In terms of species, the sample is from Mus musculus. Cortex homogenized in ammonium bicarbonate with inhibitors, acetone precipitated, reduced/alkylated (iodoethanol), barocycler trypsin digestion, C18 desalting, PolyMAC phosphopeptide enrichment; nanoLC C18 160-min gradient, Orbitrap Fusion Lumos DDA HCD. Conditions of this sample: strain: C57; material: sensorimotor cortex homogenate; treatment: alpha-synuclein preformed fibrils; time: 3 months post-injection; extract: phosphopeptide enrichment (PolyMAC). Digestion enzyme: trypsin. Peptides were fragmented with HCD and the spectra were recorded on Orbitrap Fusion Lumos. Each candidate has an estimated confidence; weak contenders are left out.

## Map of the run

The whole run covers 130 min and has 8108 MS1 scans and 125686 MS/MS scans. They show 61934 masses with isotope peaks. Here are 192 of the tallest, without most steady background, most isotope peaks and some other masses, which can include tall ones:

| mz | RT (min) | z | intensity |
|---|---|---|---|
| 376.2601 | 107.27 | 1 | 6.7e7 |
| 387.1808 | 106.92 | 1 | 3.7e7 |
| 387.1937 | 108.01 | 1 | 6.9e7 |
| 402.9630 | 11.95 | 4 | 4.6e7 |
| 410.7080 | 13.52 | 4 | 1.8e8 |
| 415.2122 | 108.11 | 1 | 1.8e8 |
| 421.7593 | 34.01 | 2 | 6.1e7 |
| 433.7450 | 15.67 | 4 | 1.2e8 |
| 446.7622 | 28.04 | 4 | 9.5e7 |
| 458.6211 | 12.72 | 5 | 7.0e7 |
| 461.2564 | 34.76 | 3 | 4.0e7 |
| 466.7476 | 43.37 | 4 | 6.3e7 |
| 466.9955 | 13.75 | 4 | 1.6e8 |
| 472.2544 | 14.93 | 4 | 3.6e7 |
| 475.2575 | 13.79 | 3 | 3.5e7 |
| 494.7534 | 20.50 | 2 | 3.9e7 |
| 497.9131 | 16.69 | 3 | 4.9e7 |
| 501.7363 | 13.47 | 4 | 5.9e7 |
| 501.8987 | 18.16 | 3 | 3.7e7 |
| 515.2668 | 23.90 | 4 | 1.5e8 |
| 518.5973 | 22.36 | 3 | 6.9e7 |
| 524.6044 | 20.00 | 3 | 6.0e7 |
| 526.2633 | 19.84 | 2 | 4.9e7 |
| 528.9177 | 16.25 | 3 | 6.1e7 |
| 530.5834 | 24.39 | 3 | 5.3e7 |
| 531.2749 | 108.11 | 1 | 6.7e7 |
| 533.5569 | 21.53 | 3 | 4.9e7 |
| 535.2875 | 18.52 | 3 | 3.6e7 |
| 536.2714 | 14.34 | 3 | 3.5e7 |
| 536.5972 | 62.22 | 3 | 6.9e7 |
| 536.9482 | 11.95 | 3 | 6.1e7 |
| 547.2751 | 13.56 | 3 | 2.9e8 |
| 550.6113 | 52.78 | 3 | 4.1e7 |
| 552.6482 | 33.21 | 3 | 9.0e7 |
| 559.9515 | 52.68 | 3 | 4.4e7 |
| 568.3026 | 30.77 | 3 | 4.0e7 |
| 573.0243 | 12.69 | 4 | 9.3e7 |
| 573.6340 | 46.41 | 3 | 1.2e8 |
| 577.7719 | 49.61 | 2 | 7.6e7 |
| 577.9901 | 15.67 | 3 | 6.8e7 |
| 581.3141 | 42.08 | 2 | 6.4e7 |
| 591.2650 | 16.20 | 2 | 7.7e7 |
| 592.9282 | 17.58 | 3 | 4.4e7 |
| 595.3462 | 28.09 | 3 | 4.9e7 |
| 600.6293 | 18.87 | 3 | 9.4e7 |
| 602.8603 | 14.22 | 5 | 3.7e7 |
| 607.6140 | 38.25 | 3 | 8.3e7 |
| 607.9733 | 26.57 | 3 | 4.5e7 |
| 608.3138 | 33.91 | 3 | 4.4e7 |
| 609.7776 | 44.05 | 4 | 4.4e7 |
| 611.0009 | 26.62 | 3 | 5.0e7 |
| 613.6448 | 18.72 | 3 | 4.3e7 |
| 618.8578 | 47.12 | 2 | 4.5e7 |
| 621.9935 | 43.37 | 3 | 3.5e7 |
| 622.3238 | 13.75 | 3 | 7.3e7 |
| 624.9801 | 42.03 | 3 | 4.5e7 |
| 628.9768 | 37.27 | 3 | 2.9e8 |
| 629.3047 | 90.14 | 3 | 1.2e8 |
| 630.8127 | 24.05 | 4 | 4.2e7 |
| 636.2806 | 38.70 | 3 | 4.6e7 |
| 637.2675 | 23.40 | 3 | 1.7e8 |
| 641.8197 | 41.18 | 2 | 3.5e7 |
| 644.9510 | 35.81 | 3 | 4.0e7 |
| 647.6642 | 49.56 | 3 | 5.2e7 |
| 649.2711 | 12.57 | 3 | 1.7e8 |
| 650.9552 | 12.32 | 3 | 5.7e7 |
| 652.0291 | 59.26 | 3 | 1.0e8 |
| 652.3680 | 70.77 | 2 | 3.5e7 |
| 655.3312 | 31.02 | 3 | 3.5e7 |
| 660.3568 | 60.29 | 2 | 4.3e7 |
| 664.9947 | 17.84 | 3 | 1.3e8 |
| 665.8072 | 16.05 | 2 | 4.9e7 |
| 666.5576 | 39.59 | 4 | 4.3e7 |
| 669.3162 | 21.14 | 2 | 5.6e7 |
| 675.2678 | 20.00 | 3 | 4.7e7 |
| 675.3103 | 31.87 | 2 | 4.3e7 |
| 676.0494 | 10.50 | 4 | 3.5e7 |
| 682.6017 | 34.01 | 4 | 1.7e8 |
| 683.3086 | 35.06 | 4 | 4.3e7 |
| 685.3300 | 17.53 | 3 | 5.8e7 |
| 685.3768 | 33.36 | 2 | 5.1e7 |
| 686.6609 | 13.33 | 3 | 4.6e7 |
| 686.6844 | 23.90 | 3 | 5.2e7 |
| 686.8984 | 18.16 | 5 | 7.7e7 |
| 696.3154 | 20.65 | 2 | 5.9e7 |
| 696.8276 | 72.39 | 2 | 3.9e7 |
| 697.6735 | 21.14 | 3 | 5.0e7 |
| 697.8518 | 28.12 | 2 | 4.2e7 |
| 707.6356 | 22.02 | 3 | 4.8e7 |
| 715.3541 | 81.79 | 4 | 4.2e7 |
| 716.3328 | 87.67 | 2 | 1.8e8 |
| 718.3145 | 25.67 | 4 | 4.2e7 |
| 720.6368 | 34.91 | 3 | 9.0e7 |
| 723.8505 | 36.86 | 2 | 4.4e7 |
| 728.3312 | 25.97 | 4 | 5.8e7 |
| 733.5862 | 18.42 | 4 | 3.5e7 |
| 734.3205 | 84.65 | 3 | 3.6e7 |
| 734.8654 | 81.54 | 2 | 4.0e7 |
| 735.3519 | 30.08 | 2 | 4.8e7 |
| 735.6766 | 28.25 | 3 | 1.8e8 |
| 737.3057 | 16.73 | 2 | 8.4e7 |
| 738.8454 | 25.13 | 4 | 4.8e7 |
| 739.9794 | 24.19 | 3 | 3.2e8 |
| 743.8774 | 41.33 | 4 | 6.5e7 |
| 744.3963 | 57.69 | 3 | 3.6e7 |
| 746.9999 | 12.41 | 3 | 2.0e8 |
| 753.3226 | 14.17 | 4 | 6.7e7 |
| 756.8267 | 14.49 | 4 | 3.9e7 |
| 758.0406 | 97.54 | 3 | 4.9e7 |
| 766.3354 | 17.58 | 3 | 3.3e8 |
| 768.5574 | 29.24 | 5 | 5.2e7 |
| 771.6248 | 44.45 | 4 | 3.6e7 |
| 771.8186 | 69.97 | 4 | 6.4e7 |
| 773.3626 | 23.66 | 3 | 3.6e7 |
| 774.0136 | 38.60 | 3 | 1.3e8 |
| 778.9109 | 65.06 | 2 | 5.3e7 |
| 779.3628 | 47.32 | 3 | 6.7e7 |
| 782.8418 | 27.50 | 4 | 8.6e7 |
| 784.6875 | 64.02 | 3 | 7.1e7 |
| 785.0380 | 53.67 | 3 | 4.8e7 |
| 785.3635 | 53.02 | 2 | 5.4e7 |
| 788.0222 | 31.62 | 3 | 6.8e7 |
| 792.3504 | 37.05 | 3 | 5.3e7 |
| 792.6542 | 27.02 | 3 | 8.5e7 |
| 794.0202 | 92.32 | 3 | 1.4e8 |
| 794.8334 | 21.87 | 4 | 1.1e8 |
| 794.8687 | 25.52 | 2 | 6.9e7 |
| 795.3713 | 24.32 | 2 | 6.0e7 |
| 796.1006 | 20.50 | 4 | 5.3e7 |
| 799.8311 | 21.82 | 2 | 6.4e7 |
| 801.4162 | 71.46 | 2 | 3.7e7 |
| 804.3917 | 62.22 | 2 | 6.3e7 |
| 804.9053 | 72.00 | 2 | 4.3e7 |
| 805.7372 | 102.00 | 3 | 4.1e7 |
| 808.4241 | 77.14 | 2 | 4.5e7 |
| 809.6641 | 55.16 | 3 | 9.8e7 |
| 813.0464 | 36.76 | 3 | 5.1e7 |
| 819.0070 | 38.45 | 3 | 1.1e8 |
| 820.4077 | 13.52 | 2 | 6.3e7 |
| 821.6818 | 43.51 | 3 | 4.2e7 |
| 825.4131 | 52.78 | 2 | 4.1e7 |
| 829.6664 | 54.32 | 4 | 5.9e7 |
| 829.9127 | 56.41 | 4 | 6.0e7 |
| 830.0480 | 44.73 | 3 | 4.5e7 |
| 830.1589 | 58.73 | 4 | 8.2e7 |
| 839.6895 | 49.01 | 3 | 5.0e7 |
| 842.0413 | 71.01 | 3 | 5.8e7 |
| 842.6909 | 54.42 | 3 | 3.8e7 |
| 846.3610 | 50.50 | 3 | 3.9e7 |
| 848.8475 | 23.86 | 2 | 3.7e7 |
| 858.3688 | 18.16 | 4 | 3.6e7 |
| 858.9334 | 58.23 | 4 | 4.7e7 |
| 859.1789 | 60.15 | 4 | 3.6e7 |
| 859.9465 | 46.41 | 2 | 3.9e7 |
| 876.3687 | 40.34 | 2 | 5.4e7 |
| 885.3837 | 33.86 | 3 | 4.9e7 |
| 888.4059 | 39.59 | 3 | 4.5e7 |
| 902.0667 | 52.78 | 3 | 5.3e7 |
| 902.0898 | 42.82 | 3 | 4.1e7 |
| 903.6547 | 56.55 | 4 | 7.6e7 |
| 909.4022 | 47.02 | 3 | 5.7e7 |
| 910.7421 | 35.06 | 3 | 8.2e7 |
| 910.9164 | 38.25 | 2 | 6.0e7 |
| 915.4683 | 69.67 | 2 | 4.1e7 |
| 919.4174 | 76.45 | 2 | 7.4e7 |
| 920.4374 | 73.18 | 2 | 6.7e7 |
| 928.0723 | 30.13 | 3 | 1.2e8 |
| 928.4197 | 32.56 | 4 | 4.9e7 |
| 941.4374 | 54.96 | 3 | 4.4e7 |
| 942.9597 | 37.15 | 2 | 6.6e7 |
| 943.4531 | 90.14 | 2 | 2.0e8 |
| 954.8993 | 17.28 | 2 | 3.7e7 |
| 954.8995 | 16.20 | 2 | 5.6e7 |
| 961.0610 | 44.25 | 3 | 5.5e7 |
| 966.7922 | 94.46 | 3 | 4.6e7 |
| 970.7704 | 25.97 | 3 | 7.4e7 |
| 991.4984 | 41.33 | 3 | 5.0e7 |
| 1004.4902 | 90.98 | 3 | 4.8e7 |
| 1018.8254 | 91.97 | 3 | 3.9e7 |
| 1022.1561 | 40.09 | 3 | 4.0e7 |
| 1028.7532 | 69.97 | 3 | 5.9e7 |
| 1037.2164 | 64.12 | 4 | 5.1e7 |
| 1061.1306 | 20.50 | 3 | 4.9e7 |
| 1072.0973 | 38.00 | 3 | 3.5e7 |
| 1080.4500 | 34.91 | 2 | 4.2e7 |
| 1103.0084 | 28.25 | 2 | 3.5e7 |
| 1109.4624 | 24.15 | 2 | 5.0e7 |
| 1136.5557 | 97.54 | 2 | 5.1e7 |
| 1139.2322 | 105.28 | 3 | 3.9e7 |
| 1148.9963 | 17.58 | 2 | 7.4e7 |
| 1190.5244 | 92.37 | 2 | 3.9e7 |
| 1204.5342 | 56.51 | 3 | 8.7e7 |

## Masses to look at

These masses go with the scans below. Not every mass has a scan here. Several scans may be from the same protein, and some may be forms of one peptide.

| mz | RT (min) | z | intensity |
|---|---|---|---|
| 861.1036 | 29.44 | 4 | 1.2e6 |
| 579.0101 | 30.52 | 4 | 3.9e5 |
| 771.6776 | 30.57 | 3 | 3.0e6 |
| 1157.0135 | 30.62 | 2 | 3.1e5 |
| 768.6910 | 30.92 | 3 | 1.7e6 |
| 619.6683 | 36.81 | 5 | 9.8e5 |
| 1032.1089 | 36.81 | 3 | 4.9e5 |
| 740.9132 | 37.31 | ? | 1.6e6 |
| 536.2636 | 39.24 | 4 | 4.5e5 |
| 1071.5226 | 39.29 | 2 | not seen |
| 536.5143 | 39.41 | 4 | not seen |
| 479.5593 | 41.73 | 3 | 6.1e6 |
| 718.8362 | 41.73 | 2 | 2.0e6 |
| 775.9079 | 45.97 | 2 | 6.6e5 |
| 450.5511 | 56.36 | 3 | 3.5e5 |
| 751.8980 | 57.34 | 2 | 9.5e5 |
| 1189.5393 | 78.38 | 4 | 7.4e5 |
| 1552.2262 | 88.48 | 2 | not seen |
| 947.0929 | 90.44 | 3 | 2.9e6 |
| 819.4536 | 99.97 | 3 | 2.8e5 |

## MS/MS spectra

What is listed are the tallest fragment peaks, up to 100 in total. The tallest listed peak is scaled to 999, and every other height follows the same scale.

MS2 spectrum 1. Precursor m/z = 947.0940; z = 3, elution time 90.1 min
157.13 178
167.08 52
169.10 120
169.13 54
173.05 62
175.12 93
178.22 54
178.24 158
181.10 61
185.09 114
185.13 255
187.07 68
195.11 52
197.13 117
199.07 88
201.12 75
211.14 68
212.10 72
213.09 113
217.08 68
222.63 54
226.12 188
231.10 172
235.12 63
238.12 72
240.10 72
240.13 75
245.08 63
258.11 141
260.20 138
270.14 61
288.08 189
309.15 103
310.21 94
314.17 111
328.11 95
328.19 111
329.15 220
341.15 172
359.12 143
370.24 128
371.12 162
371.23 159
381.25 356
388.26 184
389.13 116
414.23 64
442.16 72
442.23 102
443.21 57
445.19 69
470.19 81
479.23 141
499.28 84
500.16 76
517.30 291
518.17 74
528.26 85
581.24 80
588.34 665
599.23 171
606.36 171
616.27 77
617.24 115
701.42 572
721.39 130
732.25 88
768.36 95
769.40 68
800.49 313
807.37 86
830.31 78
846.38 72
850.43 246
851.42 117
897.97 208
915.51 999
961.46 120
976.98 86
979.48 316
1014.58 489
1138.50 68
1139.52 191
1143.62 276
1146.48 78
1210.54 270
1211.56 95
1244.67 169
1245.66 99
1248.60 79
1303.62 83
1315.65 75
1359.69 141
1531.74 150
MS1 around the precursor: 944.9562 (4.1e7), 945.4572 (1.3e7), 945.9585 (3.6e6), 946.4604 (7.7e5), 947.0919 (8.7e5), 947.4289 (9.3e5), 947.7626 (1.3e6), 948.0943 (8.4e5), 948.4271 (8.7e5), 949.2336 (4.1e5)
Rank 1: ALLT[+79.9663]PQDEEC[+57.0215]ADGDTEVDVIAEQLK, 99%
From: DmX-like protein 2 (Dmxl2, Q8BPN8)
Fragment ions: 915.51 -> y8; 588.34 -> y5; 701.42 -> y6; 1014.58 -> y9; 381.25 -> b4-H3PO4; 979.48 -> b9-H3PO4; 800.49 -> y7; 517.30 -> y4; 1143.62 -> y10; 1210.54 -> b11-H3PO4; 185.13 -> b2; 850.43 -> b8-H3PO4; 329.15 -> int(AEQ); 288.08 -> int(DGD); 226.12 -> int(PQ); 388.26 -> y3; 157.13 -> a2; 231.10 -> int(TE); 341.15 -> int(PQD); 599.23 -> int(PQDEE); 606.36 -> b6-H3PO4; 1244.67 -> y11; 371.23 -> y3-NH3; 1531.74 -> y14; 359.12 -> int(ADGD); 258.11 -> int(EQ); 1359.69 -> y12; 479.23 -> b4; 260.20 -> y2; 721.39 -> b7-H3PO4; 370.24 -> y3-H2O; 389.13 -> int(DGDT); 213.09 -> int(TE-H2O); 328.19 -> int(DVI); 314.17 -> int(VDV); 442.23 -> int(IAEQ); 199.07 -> int(DT-H2O); 499.28 -> y4-H2O; 470.19 -> int(PQDE); 240.10 -> int(EQ-H2O); 445.19 -> int(DTEV); 217.08 -> int(DT); 187.07 -> int(AD); 245.08 -> int(DE); 173.05 -> int(DG); 443.21 -> int(EVDV)

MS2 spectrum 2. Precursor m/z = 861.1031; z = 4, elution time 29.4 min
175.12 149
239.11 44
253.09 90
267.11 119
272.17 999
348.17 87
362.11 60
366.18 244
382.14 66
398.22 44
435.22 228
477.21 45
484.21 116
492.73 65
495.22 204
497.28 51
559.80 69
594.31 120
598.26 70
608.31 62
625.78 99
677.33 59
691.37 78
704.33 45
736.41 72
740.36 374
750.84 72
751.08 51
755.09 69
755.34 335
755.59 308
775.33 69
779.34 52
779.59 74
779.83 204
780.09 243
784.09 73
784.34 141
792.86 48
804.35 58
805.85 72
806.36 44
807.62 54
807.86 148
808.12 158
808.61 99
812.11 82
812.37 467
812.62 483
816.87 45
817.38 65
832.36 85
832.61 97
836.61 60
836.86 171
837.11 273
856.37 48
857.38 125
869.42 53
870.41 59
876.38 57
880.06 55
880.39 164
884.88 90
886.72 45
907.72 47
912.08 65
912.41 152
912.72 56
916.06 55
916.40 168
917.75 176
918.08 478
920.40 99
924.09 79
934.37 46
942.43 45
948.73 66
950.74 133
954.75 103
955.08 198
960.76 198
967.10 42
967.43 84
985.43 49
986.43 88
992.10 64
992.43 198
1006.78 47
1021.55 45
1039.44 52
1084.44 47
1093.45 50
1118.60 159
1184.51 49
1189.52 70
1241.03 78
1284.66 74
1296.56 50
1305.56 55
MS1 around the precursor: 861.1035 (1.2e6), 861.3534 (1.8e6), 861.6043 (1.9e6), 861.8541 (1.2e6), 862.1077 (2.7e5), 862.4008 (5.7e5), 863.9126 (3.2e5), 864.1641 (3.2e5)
Rank 1: LDHELS[+79.9663]LDRESEAGTGSSEHEDGEREGS[+79.9663]PR, 70%; or LDHELSLDRES[+79.9663]EAGTGSSEHEDGEREGS[+79.9663]PR, 20%
From: DmX-like protein 2 (Dmxl2, Q8BPN8)
Fragment ions, taking the likeliest candidate: 272.17 -> y2; 837.11 -> prec-H3PO4++++ 2nd isotope; 366.18 -> b3; 435.22 -> y8-H3PO4++; 495.22 -> b4; 836.86 -> prec-H3PO4++++ isotope; 175.12 -> y1; 484.21 -> y8++; 625.78 -> y11-H3PO4++; 920.40 -> y18-H3PO4++; 884.88 -> y17-H3PO4++; 348.17 -> b3-H2O; 805.85 -> y15-H3PO4++; 382.14 -> int(DHE); 492.73 -> y9-H3PO4++; 608.31 -> b5; 836.61 -> prec-H3PO4++++; 677.33 -> b6-H3PO4; 869.42 -> y8-H3PO4; 779.34 -> b13-H2O++; 856.37 -> y16-H3PO4++; 477.21 -> b4-H2O; 398.22 -> y4-H3PO4

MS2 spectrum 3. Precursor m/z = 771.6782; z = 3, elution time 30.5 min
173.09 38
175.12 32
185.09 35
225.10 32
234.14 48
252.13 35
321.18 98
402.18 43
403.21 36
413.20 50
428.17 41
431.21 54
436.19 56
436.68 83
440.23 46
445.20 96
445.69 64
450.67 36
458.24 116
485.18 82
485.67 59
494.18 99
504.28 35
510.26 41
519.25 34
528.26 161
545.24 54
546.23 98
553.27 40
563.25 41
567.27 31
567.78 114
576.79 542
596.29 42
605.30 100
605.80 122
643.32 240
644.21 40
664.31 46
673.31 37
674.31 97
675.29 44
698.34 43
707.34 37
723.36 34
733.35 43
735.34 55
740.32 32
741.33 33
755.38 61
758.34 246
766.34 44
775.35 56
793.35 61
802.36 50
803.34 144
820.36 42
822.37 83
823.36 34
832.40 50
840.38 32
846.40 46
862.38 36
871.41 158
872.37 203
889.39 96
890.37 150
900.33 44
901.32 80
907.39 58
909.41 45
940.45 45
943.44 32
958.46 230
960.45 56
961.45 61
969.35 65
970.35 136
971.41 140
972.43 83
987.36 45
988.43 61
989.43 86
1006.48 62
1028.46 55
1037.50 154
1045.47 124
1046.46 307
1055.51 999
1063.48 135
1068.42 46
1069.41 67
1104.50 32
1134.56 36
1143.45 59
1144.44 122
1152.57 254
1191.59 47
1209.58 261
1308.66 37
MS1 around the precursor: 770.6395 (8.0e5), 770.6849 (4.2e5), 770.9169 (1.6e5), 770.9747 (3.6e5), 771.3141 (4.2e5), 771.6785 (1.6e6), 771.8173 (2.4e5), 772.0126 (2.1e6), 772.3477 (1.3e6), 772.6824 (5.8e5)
Rank 1: QLS[+79.9663]HDQESVGPPSLDGQHSSK, 99%
From: Rho GTPase-activating protein 21 (Arhgap21, Q6DFV3)
Fragment ions: 1055.51 -> y10; 576.79 -> y11++; 1209.58 -> y12; 1152.57 -> y11; 758.34 -> y7; 643.32 -> y6; 958.46 -> y9; 528.26 -> y10++; 1037.50 -> y10-H2O; 1063.48 -> b10-H3PO4; 605.80 -> y12++ isotope; 1144.44 -> b10-NH3; 458.24 -> y4; 567.78 -> y11-H2O++; 605.30 -> y12++; 494.18 -> b8-H2O++; 321.18 -> y3; 901.32 -> b7-NH3; 1143.45 -> b10-H2O; 907.39 -> b8-H3PO4; 413.20 -> int(PSLD); 234.14 -> y2; 440.23 -> y4-H2O; 940.45 -> y9-H2O; 987.36 -> b8-H2O; 900.33 -> b7-H2O; 820.36 -> b7-H3PO4; 596.29 -> y12-H2O++; 563.25 -> b5-H3PO4; 510.26 -> int(PPSLD); 644.21 -> b5-NH3; 1308.66 -> y13; 1134.56 -> y11-H2O; 450.67 -> b7-H2O++; 252.13 -> int(GPP); 185.09 -> int(PS); 519.25 -> y10-H2O++; 225.10 -> int(HS); 567.27 -> int(PPSLDG)

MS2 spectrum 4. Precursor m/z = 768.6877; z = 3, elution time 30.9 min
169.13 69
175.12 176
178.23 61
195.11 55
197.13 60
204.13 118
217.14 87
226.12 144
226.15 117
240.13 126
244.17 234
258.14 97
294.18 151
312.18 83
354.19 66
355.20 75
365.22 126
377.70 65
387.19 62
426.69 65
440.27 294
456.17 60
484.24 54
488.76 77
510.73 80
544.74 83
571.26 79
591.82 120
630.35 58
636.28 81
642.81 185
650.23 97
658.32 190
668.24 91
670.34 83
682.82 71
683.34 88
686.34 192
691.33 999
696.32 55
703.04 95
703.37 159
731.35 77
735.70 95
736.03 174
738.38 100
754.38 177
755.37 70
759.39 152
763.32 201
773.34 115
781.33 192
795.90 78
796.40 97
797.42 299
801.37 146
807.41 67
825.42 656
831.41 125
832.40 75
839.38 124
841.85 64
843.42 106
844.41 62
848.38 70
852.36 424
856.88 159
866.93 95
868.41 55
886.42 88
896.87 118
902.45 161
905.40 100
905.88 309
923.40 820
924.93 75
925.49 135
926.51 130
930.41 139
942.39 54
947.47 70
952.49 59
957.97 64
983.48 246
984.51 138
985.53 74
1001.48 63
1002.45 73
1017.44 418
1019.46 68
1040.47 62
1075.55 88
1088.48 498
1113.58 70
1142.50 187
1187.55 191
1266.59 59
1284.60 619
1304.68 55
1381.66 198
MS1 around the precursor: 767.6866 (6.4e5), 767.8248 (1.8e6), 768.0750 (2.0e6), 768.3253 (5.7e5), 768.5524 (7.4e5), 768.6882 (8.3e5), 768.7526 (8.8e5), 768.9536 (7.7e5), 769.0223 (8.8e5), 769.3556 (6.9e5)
Rank 1: RQS[+79.9663]ESIAAPPVASEDMDKHR, 95%
From: DmX-like protein 2 (Dmxl2, Q8BPN8)
Fragment ions: 691.33 -> y12++; 923.40 -> b8; 825.42 -> b8-H3PO4; 1284.60 -> y11; 1088.48 -> y9; 852.36 -> b7; 1017.44 -> y8; 440.27 -> y3; 763.32 -> b6-H2O; 1381.66 -> y12; 686.34 -> y5; 781.33 -> b6; 1187.55 -> y10; 642.81 -> y11++; 754.38 -> b7-H3PO4; 175.12 -> y1; 736.03 -> prec-H3PO4+++; 294.18 -> int(PPV); 801.37 -> y6; 930.41 -> y7; 365.22 -> int(APPV); 240.13 -> int(AAP); 905.40 -> b8-H2O; 258.14 -> int(VAS); 650.23 -> b5-H2O; 668.24 -> b5; 683.34 -> b6-H3PO4; 544.74 -> y9++; 312.18 -> y2; 510.73 -> b9++; 355.20 -> int(PVAS); 1002.45 -> b9-H2O; 682.82 -> y12-NH3++; 169.13 -> int(PV-CO); 354.19 -> b3-H3PO4; 426.69 -> b7++; 377.70 -> b7-H3PO4++; 387.19 -> int(VASE); 197.13 -> int(PV); 1266.59 -> y11-H2O; 195.11 -> int(PP); 484.24 -> int(PVASE)

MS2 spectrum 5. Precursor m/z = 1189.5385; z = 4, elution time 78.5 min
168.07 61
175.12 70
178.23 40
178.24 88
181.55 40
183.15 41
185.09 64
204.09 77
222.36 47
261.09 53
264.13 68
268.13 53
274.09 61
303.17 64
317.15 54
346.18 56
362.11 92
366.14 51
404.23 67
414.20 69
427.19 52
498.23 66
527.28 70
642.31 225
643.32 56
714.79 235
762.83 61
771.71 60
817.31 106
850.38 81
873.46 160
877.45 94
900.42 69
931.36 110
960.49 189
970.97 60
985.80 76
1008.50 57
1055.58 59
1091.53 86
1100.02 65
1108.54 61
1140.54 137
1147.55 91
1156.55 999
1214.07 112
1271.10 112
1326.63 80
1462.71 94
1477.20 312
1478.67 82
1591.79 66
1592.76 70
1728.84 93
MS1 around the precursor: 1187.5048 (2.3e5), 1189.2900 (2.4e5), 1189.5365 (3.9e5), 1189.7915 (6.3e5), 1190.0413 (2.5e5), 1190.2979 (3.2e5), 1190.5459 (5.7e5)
Rank 1: MEPPS[+79.9663]PTQEGGPSQNALPSTQLDPGGGLMAHEGGMKESPSWVTQR via the M+1 peak, 90%
Fragment ions: 1156.55 -> y22++; 1477.20 -> y28++; 642.31 -> int(PSTQLD); 960.49 -> y8; 873.46 -> y7; 1214.07 -> y23++; 1462.71 -> y13; 1728.84 -> y15; 362.11 -> int(PPS[+79.9663]); 1147.55 -> y22-H2O++; 850.38 -> b8-H3PO4; 527.28 -> int(PSTQL); 175.12 -> y1; 900.42 -> y16++; 414.20 -> int(PSTQ); 404.23 -> y3; 498.23 -> int(PSQNA); 185.09 -> int(PS); 317.15 -> int(STQ); 261.09 -> b2; 427.19 -> int(PSQN)

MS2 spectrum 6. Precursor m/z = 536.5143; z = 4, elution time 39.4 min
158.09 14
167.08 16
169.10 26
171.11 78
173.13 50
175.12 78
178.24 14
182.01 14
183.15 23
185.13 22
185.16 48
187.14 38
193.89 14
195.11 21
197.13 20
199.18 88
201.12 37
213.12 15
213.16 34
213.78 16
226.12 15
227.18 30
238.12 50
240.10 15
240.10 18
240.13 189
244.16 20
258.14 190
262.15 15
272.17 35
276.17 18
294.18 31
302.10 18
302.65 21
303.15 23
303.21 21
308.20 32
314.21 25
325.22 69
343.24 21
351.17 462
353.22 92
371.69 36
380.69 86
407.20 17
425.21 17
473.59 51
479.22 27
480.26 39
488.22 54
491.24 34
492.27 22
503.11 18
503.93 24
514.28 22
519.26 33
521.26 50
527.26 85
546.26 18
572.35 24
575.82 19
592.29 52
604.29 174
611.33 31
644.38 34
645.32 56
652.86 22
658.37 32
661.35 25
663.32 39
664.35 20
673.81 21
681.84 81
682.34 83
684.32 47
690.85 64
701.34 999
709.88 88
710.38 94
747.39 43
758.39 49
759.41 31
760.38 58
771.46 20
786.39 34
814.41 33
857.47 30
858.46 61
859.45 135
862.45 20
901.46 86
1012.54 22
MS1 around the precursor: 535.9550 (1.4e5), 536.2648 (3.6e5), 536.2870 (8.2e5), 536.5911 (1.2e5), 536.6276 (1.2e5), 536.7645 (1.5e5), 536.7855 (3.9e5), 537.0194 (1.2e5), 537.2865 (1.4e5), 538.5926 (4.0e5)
Rank 1: TTS[+79.9663]PASVPTAHLIHQTTGSR via the M+1 peak, 30%; or TTSPAS[+79.9663]VPTAHLIHQTTGSR via the M+1 peak, 10%; or TT[+79.9663]SPASVPTAHLIHQTTGSR via the M+1 peak, 5%; or T[+79.9663]TSPASVPTAHLIHQTTGSR via the M+1 peak, 5%
From: Rho GTPase-activating protein 21 (Arhgap21, Q6DFV3), if the peptide is right
Fragment ions, taking the likeliest candidate: 710.38 -> y13++ isotope; 709.88 -> y13++; 175.12 -> y1; 473.59 -> y13+++; 521.26 -> y5; 786.39 -> y7; 759.41 -> y14++; 661.35 -> y12++; 1012.54 -> y9; 262.15 -> y2; 158.09 -> y1-NH3

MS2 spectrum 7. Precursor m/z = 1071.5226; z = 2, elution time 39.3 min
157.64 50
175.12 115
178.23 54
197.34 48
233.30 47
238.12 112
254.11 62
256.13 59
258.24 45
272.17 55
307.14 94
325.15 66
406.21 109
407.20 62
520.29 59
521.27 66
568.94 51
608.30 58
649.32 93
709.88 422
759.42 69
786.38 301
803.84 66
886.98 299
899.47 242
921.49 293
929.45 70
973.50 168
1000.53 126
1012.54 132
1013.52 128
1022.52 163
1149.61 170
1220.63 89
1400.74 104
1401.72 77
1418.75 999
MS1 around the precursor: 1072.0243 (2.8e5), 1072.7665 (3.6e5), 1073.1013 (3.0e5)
Rank 1: TTS[+79.9663]PASVPTAHLIHQTTGSR, 95%
From: Rho GTPase-activating protein 21 (Arhgap21, Q6DFV3)
Fragment ions: 1418.75 -> y13; 709.88 -> y13++; 786.38 -> y7; 886.98 -> y17++; 921.49 -> y18-H3PO4++; 899.47 -> y8; 1149.61 -> y10; 1022.52 -> prec-H3PO4++; 1012.54 -> y9; 175.12 -> y1; 238.12 -> int(PAS-H2O); 1400.74 -> y13-H2O; 649.32 -> y6; 1220.63 -> y11; 1401.72 -> y13-NH3; 759.42 -> y14++; 521.27 -> y5; 407.20 -> int(PTAH); 256.13 -> int(PAS); 520.29 -> int(PTAHL)

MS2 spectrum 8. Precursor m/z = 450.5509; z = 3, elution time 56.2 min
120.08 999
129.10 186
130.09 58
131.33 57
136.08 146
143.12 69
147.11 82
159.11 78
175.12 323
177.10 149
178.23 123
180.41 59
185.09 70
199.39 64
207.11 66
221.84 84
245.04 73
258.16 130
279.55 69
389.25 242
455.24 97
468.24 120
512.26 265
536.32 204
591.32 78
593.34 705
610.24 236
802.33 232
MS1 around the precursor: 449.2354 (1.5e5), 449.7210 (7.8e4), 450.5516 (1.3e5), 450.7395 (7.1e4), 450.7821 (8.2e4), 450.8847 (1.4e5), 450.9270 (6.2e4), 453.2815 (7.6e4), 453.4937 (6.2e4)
Rank 1: RTS[+79.9663]QGFGFTLR, 95%
From: Rho GTPase-activating protein 21 (Arhgap21, Q6DFV3)
Fragment ions: 120.08 -> imm. F; 593.34 -> y5; 175.12 -> y1; 512.26 -> b5-H3PO4; 389.25 -> y3; 610.24 -> b5; 536.32 -> y4; 258.16 -> b2; 455.24 -> b4-H3PO4

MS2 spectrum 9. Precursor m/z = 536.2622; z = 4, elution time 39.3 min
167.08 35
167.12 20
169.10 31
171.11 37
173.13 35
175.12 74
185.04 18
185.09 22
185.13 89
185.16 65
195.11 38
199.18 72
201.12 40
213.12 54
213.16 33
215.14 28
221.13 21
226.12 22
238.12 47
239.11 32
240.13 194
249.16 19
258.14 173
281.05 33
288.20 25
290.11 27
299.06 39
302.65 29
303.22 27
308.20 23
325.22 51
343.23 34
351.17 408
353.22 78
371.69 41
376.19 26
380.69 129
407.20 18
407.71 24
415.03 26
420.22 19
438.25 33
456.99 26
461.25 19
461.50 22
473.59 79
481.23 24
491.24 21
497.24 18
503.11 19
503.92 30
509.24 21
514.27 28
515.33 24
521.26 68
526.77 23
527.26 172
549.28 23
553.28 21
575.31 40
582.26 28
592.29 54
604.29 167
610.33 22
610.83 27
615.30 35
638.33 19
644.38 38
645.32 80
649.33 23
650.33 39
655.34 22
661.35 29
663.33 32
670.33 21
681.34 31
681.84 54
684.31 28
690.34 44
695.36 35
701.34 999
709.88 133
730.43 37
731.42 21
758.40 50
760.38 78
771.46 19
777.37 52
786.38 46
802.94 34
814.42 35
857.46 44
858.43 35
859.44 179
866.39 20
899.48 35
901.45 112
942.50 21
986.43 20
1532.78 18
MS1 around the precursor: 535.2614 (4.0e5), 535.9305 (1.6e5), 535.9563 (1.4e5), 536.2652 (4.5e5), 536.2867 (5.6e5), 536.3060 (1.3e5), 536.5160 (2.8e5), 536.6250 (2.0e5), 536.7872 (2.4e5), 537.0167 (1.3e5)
Rank 1: TTS[+79.9663]PASVPTAHLIHQTTGSR, 35%; or TT[+79.9663]SPASVPTAHLIHQTTGSR, 20%; or T[+79.9663]TSPASVPTAHLIHQTTGSR, 20%; or TTSPAS[+79.9663]VPTAHLIHQTTGSR, 15%
From: Rho GTPase-activating protein 21 (Arhgap21, Q6DFV3)
Fragment ions, taking the likeliest candidate: 709.88 -> y13++; 473.59 -> y13+++; 175.12 -> y1; 521.26 -> y5; 786.38 -> y7; 575.31 -> y10++; 899.48 -> y8; 802.94 -> y15++; 661.35 -> y12++; 610.83 -> y11++; 649.33 -> y6; 185.09 -> b2-H2O; 420.22 -> y4
Likely co-fragmented peptide: VITIMQNPR (2+, m/z 536.30): 213.16 -> b2; 514.27 -> y4; 645.32 -> y5; 758.40 -> y6; 859.44 -> y7

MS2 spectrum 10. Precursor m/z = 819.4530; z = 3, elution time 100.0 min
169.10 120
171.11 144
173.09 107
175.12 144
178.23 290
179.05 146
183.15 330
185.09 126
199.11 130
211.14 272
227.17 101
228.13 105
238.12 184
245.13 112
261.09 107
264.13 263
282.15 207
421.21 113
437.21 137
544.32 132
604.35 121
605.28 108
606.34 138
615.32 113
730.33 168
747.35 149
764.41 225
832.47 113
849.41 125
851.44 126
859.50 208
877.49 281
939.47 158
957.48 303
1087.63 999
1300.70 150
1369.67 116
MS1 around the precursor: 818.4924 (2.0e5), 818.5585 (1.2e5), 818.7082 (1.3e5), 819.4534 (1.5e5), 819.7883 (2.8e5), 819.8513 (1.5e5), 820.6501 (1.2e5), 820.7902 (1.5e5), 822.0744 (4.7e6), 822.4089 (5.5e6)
Rank 1: QLQS[+79.9663]PLPLPTTLPLLSASIASTK, 90%
From: DmX-like protein 2 (Dmxl2, Q8BPN8)
Fragment ions: 1087.63 -> y11; 183.15 -> int(PL-CO); 957.48 -> b8; 877.49 -> y9; 211.14 -> int(PL); 764.41 -> y8; 859.50 -> b8-H3PO4; 730.33 -> b6-NH3; 939.47 -> b8-H2O; 747.35 -> b6; 171.11 -> int(PT-CO); 606.34 -> y6; 544.32 -> y11++; 199.11 -> int(PT); 227.17 -> int(LL)

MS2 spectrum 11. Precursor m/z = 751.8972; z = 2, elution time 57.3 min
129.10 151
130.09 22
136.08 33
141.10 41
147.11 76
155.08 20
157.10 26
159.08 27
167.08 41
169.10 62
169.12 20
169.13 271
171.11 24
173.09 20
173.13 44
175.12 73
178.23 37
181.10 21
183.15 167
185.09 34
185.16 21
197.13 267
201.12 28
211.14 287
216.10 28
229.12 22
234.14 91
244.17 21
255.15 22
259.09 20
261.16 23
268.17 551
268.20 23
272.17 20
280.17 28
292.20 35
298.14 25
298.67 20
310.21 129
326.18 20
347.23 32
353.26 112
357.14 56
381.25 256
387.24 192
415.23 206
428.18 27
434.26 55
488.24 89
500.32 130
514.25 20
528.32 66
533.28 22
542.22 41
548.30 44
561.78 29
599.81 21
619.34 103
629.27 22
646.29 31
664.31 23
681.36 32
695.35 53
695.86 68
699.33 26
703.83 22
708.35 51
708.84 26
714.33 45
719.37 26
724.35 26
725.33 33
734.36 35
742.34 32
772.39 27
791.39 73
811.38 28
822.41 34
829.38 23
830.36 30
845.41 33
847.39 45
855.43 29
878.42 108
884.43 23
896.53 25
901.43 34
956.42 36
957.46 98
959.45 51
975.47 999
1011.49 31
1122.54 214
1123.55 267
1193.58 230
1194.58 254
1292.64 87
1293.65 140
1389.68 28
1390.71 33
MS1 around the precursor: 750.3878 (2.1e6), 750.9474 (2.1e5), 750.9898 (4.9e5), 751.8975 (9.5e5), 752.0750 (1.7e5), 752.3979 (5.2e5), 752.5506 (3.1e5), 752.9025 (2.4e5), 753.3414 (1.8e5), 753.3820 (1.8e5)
Rank 1: IPVAFPSGDANSLSK, 99%
From: DmX-like protein 2 (Dmxl2, Q8BPN8)
Fragment ions: 975.47 -> y10; 268.17 -> int(PVA); 211.14 -> b2; 169.13 -> int(PV-CO); 197.13 -> int(PV); 1123.55 -> y11 isotope; 381.25 -> b4; 1194.58 -> y12 isotope; 1193.58 -> y12; 1122.54 -> y11; 415.23 -> int(PVAF); 183.15 -> a2; 129.10 -> y1-H2O; 500.32 -> a5; 310.21 -> b3; 353.26 -> a4; 878.42 -> y9; 619.34 -> y6; 957.46 -> y10-H2O; 234.14 -> y2; 488.24 -> y10++; 1292.64 -> y13; 147.11 -> y1; 791.39 -> y8; 528.32 -> b5; 357.14 -> int(PSGD); 434.26 -> y4; 695.35 -> y14++; 173.13 -> int(SL-CO); 548.30 -> y5; 542.22 -> int(PSGDAN); 167.08 -> int(PS-H2O); 734.36 -> y7; 292.20 -> b3-H2O; 185.09 -> int(PS); 347.23 -> y3; 561.78 -> y11++; 201.12 -> int(SL); 1389.68 -> y14; 428.18 -> int(PSGDA); 157.10 -> int(PS-CO); 171.11 -> int(VA); 130.09 -> y1-NH3

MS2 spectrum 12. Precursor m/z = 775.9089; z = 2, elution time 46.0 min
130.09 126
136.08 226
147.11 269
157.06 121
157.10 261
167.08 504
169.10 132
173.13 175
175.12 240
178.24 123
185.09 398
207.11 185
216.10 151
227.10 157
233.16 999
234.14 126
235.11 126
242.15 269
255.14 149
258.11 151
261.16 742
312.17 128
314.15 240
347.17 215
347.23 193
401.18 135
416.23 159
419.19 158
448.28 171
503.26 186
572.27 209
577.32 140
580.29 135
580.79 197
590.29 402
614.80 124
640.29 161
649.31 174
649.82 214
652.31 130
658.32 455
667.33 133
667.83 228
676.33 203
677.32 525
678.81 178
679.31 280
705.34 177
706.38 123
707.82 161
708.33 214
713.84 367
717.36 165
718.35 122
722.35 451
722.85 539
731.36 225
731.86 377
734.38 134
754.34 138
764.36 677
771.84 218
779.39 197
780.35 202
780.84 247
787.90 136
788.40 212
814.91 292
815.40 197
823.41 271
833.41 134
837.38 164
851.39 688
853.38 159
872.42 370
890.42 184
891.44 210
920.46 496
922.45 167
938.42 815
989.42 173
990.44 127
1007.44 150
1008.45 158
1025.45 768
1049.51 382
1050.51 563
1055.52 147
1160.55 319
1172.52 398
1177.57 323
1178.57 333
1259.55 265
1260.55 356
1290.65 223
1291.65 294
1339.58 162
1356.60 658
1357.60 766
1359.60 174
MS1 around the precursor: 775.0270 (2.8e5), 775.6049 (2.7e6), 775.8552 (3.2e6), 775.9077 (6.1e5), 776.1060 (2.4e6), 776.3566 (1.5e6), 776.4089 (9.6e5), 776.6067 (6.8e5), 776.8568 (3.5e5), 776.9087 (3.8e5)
Rank 1: FLLQESQQETTVK, 99%
From: DmX-like protein 2 (Dmxl2, Q8BPN8)
Fragment ions: 233.16 -> a2; 261.16 -> b2; 920.46 -> y8; 1049.51 -> y9; 1178.57 -> y10 isotope; 1177.57 -> y10; 1160.55 -> y10-NH3; 1291.65 -> y11 isotope; 147.11 -> y1; 1290.65 -> y11; 347.23 -> y3; 448.28 -> y4; 577.32 -> y5; 580.29 -> y10-H2O++; 130.09 -> y1-NH3

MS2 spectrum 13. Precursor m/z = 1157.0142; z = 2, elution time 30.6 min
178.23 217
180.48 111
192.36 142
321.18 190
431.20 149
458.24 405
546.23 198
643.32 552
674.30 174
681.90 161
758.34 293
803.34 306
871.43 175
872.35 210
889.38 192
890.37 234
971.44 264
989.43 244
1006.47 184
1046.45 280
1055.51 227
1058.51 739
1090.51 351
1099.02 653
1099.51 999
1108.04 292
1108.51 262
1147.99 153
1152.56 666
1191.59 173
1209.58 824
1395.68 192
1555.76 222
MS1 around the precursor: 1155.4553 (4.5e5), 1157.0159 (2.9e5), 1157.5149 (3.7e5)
The same neutral mass as scan 3, at another charge and at about the same time. Shared peaks include that scan's y3, y4, y6, y7, y10, y11 and y12.
Rank 1: QLS[+79.9663]HDQESVGPPSLDGQHSSK, 85%
From: Rho GTPase-activating protein 21 (Arhgap21, Q6DFV3)
Fragment ions: 1209.58 -> y12; 1152.56 -> y11; 643.32 -> y6; 458.24 -> y4; 758.34 -> y7; 1055.51 -> y10; 1395.68 -> y14; 321.18 -> y3; 871.43 -> y8

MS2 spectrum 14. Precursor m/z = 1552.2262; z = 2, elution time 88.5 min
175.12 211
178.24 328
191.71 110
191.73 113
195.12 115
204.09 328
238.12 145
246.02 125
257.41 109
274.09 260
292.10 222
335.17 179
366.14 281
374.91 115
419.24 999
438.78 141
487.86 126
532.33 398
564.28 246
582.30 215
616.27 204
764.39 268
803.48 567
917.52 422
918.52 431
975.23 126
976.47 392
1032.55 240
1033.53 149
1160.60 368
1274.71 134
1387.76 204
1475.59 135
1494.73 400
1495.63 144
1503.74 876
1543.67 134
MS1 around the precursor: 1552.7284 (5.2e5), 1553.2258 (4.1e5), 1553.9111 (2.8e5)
Rank 1: PGPTQTLS[+79.9663]PN[+0.9840]GENNNDIIQDNGTIIPFR, 55%; or PGPTQTLS[+79.9663]PNGENNNDIIQDN[+0.9840]GTIIPFR, 10%; or PGPTQTLS[+79.9663]PNGEN[+0.9840]NNDIIQDNGTIIPFR, 5%; or PGPTQTLS[+79.9663]PNGENNN[+0.9840]DIIQDNGTIIPFR, 5%
From: Microtubule-associated protein RP/EB family member 2 (Mapre2, Q8R001), if the peptide is right
Fragment ions, taking the likeliest candidate: 419.24 -> y3; 803.48 -> y7; 918.52 -> y8 isotope; 917.52 -> y8; 532.33 -> y4; 976.47 -> b10-H3PO4; 1160.60 -> y10; 764.39 -> b8-H3PO4; 564.28 -> b6-H2O; 1032.55 -> y9; 582.30 -> b6; 175.12 -> y1; 335.17 -> b4-H2O

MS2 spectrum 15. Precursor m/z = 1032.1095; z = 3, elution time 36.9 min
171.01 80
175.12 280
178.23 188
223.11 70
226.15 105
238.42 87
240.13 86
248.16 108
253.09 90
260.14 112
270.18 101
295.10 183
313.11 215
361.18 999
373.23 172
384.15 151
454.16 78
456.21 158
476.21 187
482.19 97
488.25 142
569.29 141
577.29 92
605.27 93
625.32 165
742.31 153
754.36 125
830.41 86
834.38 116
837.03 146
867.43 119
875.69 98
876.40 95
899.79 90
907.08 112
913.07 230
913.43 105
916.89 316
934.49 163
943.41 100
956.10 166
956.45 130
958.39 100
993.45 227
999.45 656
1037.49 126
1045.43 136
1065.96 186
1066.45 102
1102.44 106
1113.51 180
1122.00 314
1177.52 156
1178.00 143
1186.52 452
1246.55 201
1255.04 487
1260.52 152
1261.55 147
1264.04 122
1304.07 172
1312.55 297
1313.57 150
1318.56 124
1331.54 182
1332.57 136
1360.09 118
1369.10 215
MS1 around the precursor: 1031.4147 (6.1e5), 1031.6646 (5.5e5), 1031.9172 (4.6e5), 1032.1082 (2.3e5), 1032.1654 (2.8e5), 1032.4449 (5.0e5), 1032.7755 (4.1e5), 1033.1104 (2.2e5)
Rank 1: MKLDHELS[+79.9663]LDRESEAGTGSSEHEDGER, 95%
From: DmX-like protein 2 (Dmxl2, Q8BPN8)
Fragment ions: 361.18 -> y3; 999.45 -> prec-H3PO4+++; 1255.04 -> y23-H3PO4++; 1186.52 -> y22-H3PO4++; 916.89 -> y17++; 1122.00 -> y21-H3PO4++; 1312.55 -> y24-H3PO4++; 175.12 -> y1; 1369.10 -> y25-H3PO4++; 476.21 -> y4; 1331.54 -> y13; 373.23 -> b3; 625.32 -> b5; 742.31 -> y6; 1260.52 -> y12; 488.25 -> b4; 1045.43 -> y9; 754.36 -> b6; 1318.56 -> b24-H3PO4++; 867.43 -> b7; 260.14 -> b2; 1102.44 -> y10; 958.39 -> y8; 253.09 -> int(DH)

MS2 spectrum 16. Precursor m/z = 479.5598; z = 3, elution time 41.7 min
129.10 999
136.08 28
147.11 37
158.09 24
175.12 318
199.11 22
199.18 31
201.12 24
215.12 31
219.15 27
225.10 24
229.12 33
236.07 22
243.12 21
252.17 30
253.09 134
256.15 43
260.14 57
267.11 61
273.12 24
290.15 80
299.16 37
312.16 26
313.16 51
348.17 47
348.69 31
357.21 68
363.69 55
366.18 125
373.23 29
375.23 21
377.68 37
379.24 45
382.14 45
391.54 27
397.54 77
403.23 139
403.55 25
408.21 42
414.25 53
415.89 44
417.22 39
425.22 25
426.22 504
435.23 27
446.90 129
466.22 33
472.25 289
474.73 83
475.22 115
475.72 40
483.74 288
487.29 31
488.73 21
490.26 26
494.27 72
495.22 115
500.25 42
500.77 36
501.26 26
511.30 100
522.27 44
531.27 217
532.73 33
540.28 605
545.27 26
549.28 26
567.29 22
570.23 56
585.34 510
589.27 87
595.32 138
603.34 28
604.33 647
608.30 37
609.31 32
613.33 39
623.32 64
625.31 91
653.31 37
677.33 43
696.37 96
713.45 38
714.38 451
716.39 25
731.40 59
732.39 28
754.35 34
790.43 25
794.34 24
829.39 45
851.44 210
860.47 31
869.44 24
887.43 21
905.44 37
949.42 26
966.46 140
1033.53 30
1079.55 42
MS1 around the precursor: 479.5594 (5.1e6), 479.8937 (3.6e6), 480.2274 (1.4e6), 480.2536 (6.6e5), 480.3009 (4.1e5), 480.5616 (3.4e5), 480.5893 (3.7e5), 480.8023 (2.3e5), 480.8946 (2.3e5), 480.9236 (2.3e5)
Relative to scan 15, this peptide measures about 1657.65 Da lighter. The peaks in common include that scan's b2, b3, b5, b6 and y1.
Rank 1: MKLDHELS[+79.9663]LDR, 99%
From: DmX-like protein 2 (Dmxl2, Q8BPN8)
Fragment ions: 604.33 -> y10-H3PO4++; 540.28 -> y9-H3PO4++; 585.34 -> y5-H3PO4; 426.22 -> y7-H3PO4++; 714.38 -> y6-H3PO4; 175.12 -> y1; 472.25 -> y4-H3PO4; 483.74 -> y8-H3PO4++; 851.44 -> y7-H3PO4; 966.46 -> y8-H3PO4; 403.23 -> y3; 253.09 -> int(DH); 446.90 -> prec-H3PO4+++; 366.18 -> int(LDH); 495.22 -> int(LDHE); 625.31 -> b5; 589.27 -> y9++; 290.15 -> y2; 494.27 -> int(KLDH); 357.21 -> int(KLD); 267.11 -> int(HE); 260.14 -> b2; 570.23 -> y4; 313.16 -> b5++; 382.14 -> int(DHE); 1079.55 -> y9-H3PO4; 377.68 -> b6++; 653.31 -> y10++; 754.35 -> b6; 229.12 -> int(LD); 532.73 -> y8++; 373.23 -> b3; 949.42 -> y7; 425.22 -> b7-H2O++; 225.10 -> int(DH-CO); 794.34 -> y6-H2O; 201.12 -> int(LD-CO); 273.12 -> y2-NH3; 158.09 -> y1-NH3; 243.12 -> b2-NH3

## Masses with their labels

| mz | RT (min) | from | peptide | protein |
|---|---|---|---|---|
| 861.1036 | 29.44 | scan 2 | LDHELS[+79.9663]LDRESEAGTGSSEHEDGEREGS[+79.9663]PR (site uncertain) | Dmxl2 |
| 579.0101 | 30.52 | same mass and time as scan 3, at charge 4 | QLS[+79.9663]HDQESVGPPSLDGQHSSK | Arhgap21 |
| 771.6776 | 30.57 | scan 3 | QLS[+79.9663]HDQESVGPPSLDGQHSSK | Arhgap21 |
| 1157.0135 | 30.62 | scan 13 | QLS[+79.9663]HDQESVGPPSLDGQHSSK | Arhgap21 |
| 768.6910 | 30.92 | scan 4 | RQS[+79.9663]ESIAAPPVASEDMDKHR | Dmxl2 |
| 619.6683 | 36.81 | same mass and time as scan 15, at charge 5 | MKLDHELS[+79.9663]LDRESEAGTGSSEHEDGER | Dmxl2 |
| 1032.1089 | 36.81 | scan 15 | MKLDHELS[+79.9663]LDRESEAGTGSSEHEDGER | Dmxl2 |
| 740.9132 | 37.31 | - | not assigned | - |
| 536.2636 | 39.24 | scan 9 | TTS[+79.9663]PASVPTAHLIHQTTGSR (site uncertain) | Arhgap21 |
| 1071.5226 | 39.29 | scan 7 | TTS[+79.9663]PASVPTAHLIHQTTGSR | Arhgap21 |
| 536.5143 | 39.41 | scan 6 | TTS[+79.9663]PASVPTAHLIHQTTGSR via the M+1 peak (only a guess) | Arhgap21, if the peptide is right |
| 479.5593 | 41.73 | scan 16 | MKLDHELS[+79.9663]LDR | Dmxl2 |
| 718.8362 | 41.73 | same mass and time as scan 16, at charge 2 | MKLDHELS[+79.9663]LDR | Dmxl2 |
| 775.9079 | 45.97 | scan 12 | FLLQESQQETTVK | Dmxl2 |
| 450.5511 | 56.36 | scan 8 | RTS[+79.9663]QGFGFTLR | Arhgap21 |
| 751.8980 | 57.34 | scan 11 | IPVAFPSGDANSLSK | Dmxl2 |
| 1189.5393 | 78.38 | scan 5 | MEPPS[+79.9663]PTQEGGPSQNALPSTQLDPGGGLMAHEGGMKESPSWVTQR via the M+1 peak | - |
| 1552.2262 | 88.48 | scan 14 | PGPTQTLS[+79.9663]PN[+0.9840]GENNNDIIQDNGTIIPFR (uncertain) | Mapre2, if the peptide is right |
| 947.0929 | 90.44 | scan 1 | ALLT[+79.9663]PQDEEC[+57.0215]ADGDTEVDVIAEQLK | Dmxl2 |
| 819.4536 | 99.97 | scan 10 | QLQS[+79.9663]PLPLPTTLPLLSASIASTK | Dmxl2 |

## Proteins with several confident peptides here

- Scans 1, 2, 4, 10, 11, 12, 15 and 16: 8 peptides of DmX-like protein 2 (Dmxl2, Q8BPN8). These scans cover residues 444-475, 546-560, 2014-2038, 2176-2211 and 2392-2411 of its 3032 residues.
- Scans 3, 7, 8, 9 and 13: 3 peptides of Rho GTPase-activating protein 21 (Arhgap21, Q6DFV3). These scans cover residues 61-71, 313-332 and 849-869 of its 1945 residues. Scan 6 may belong here too.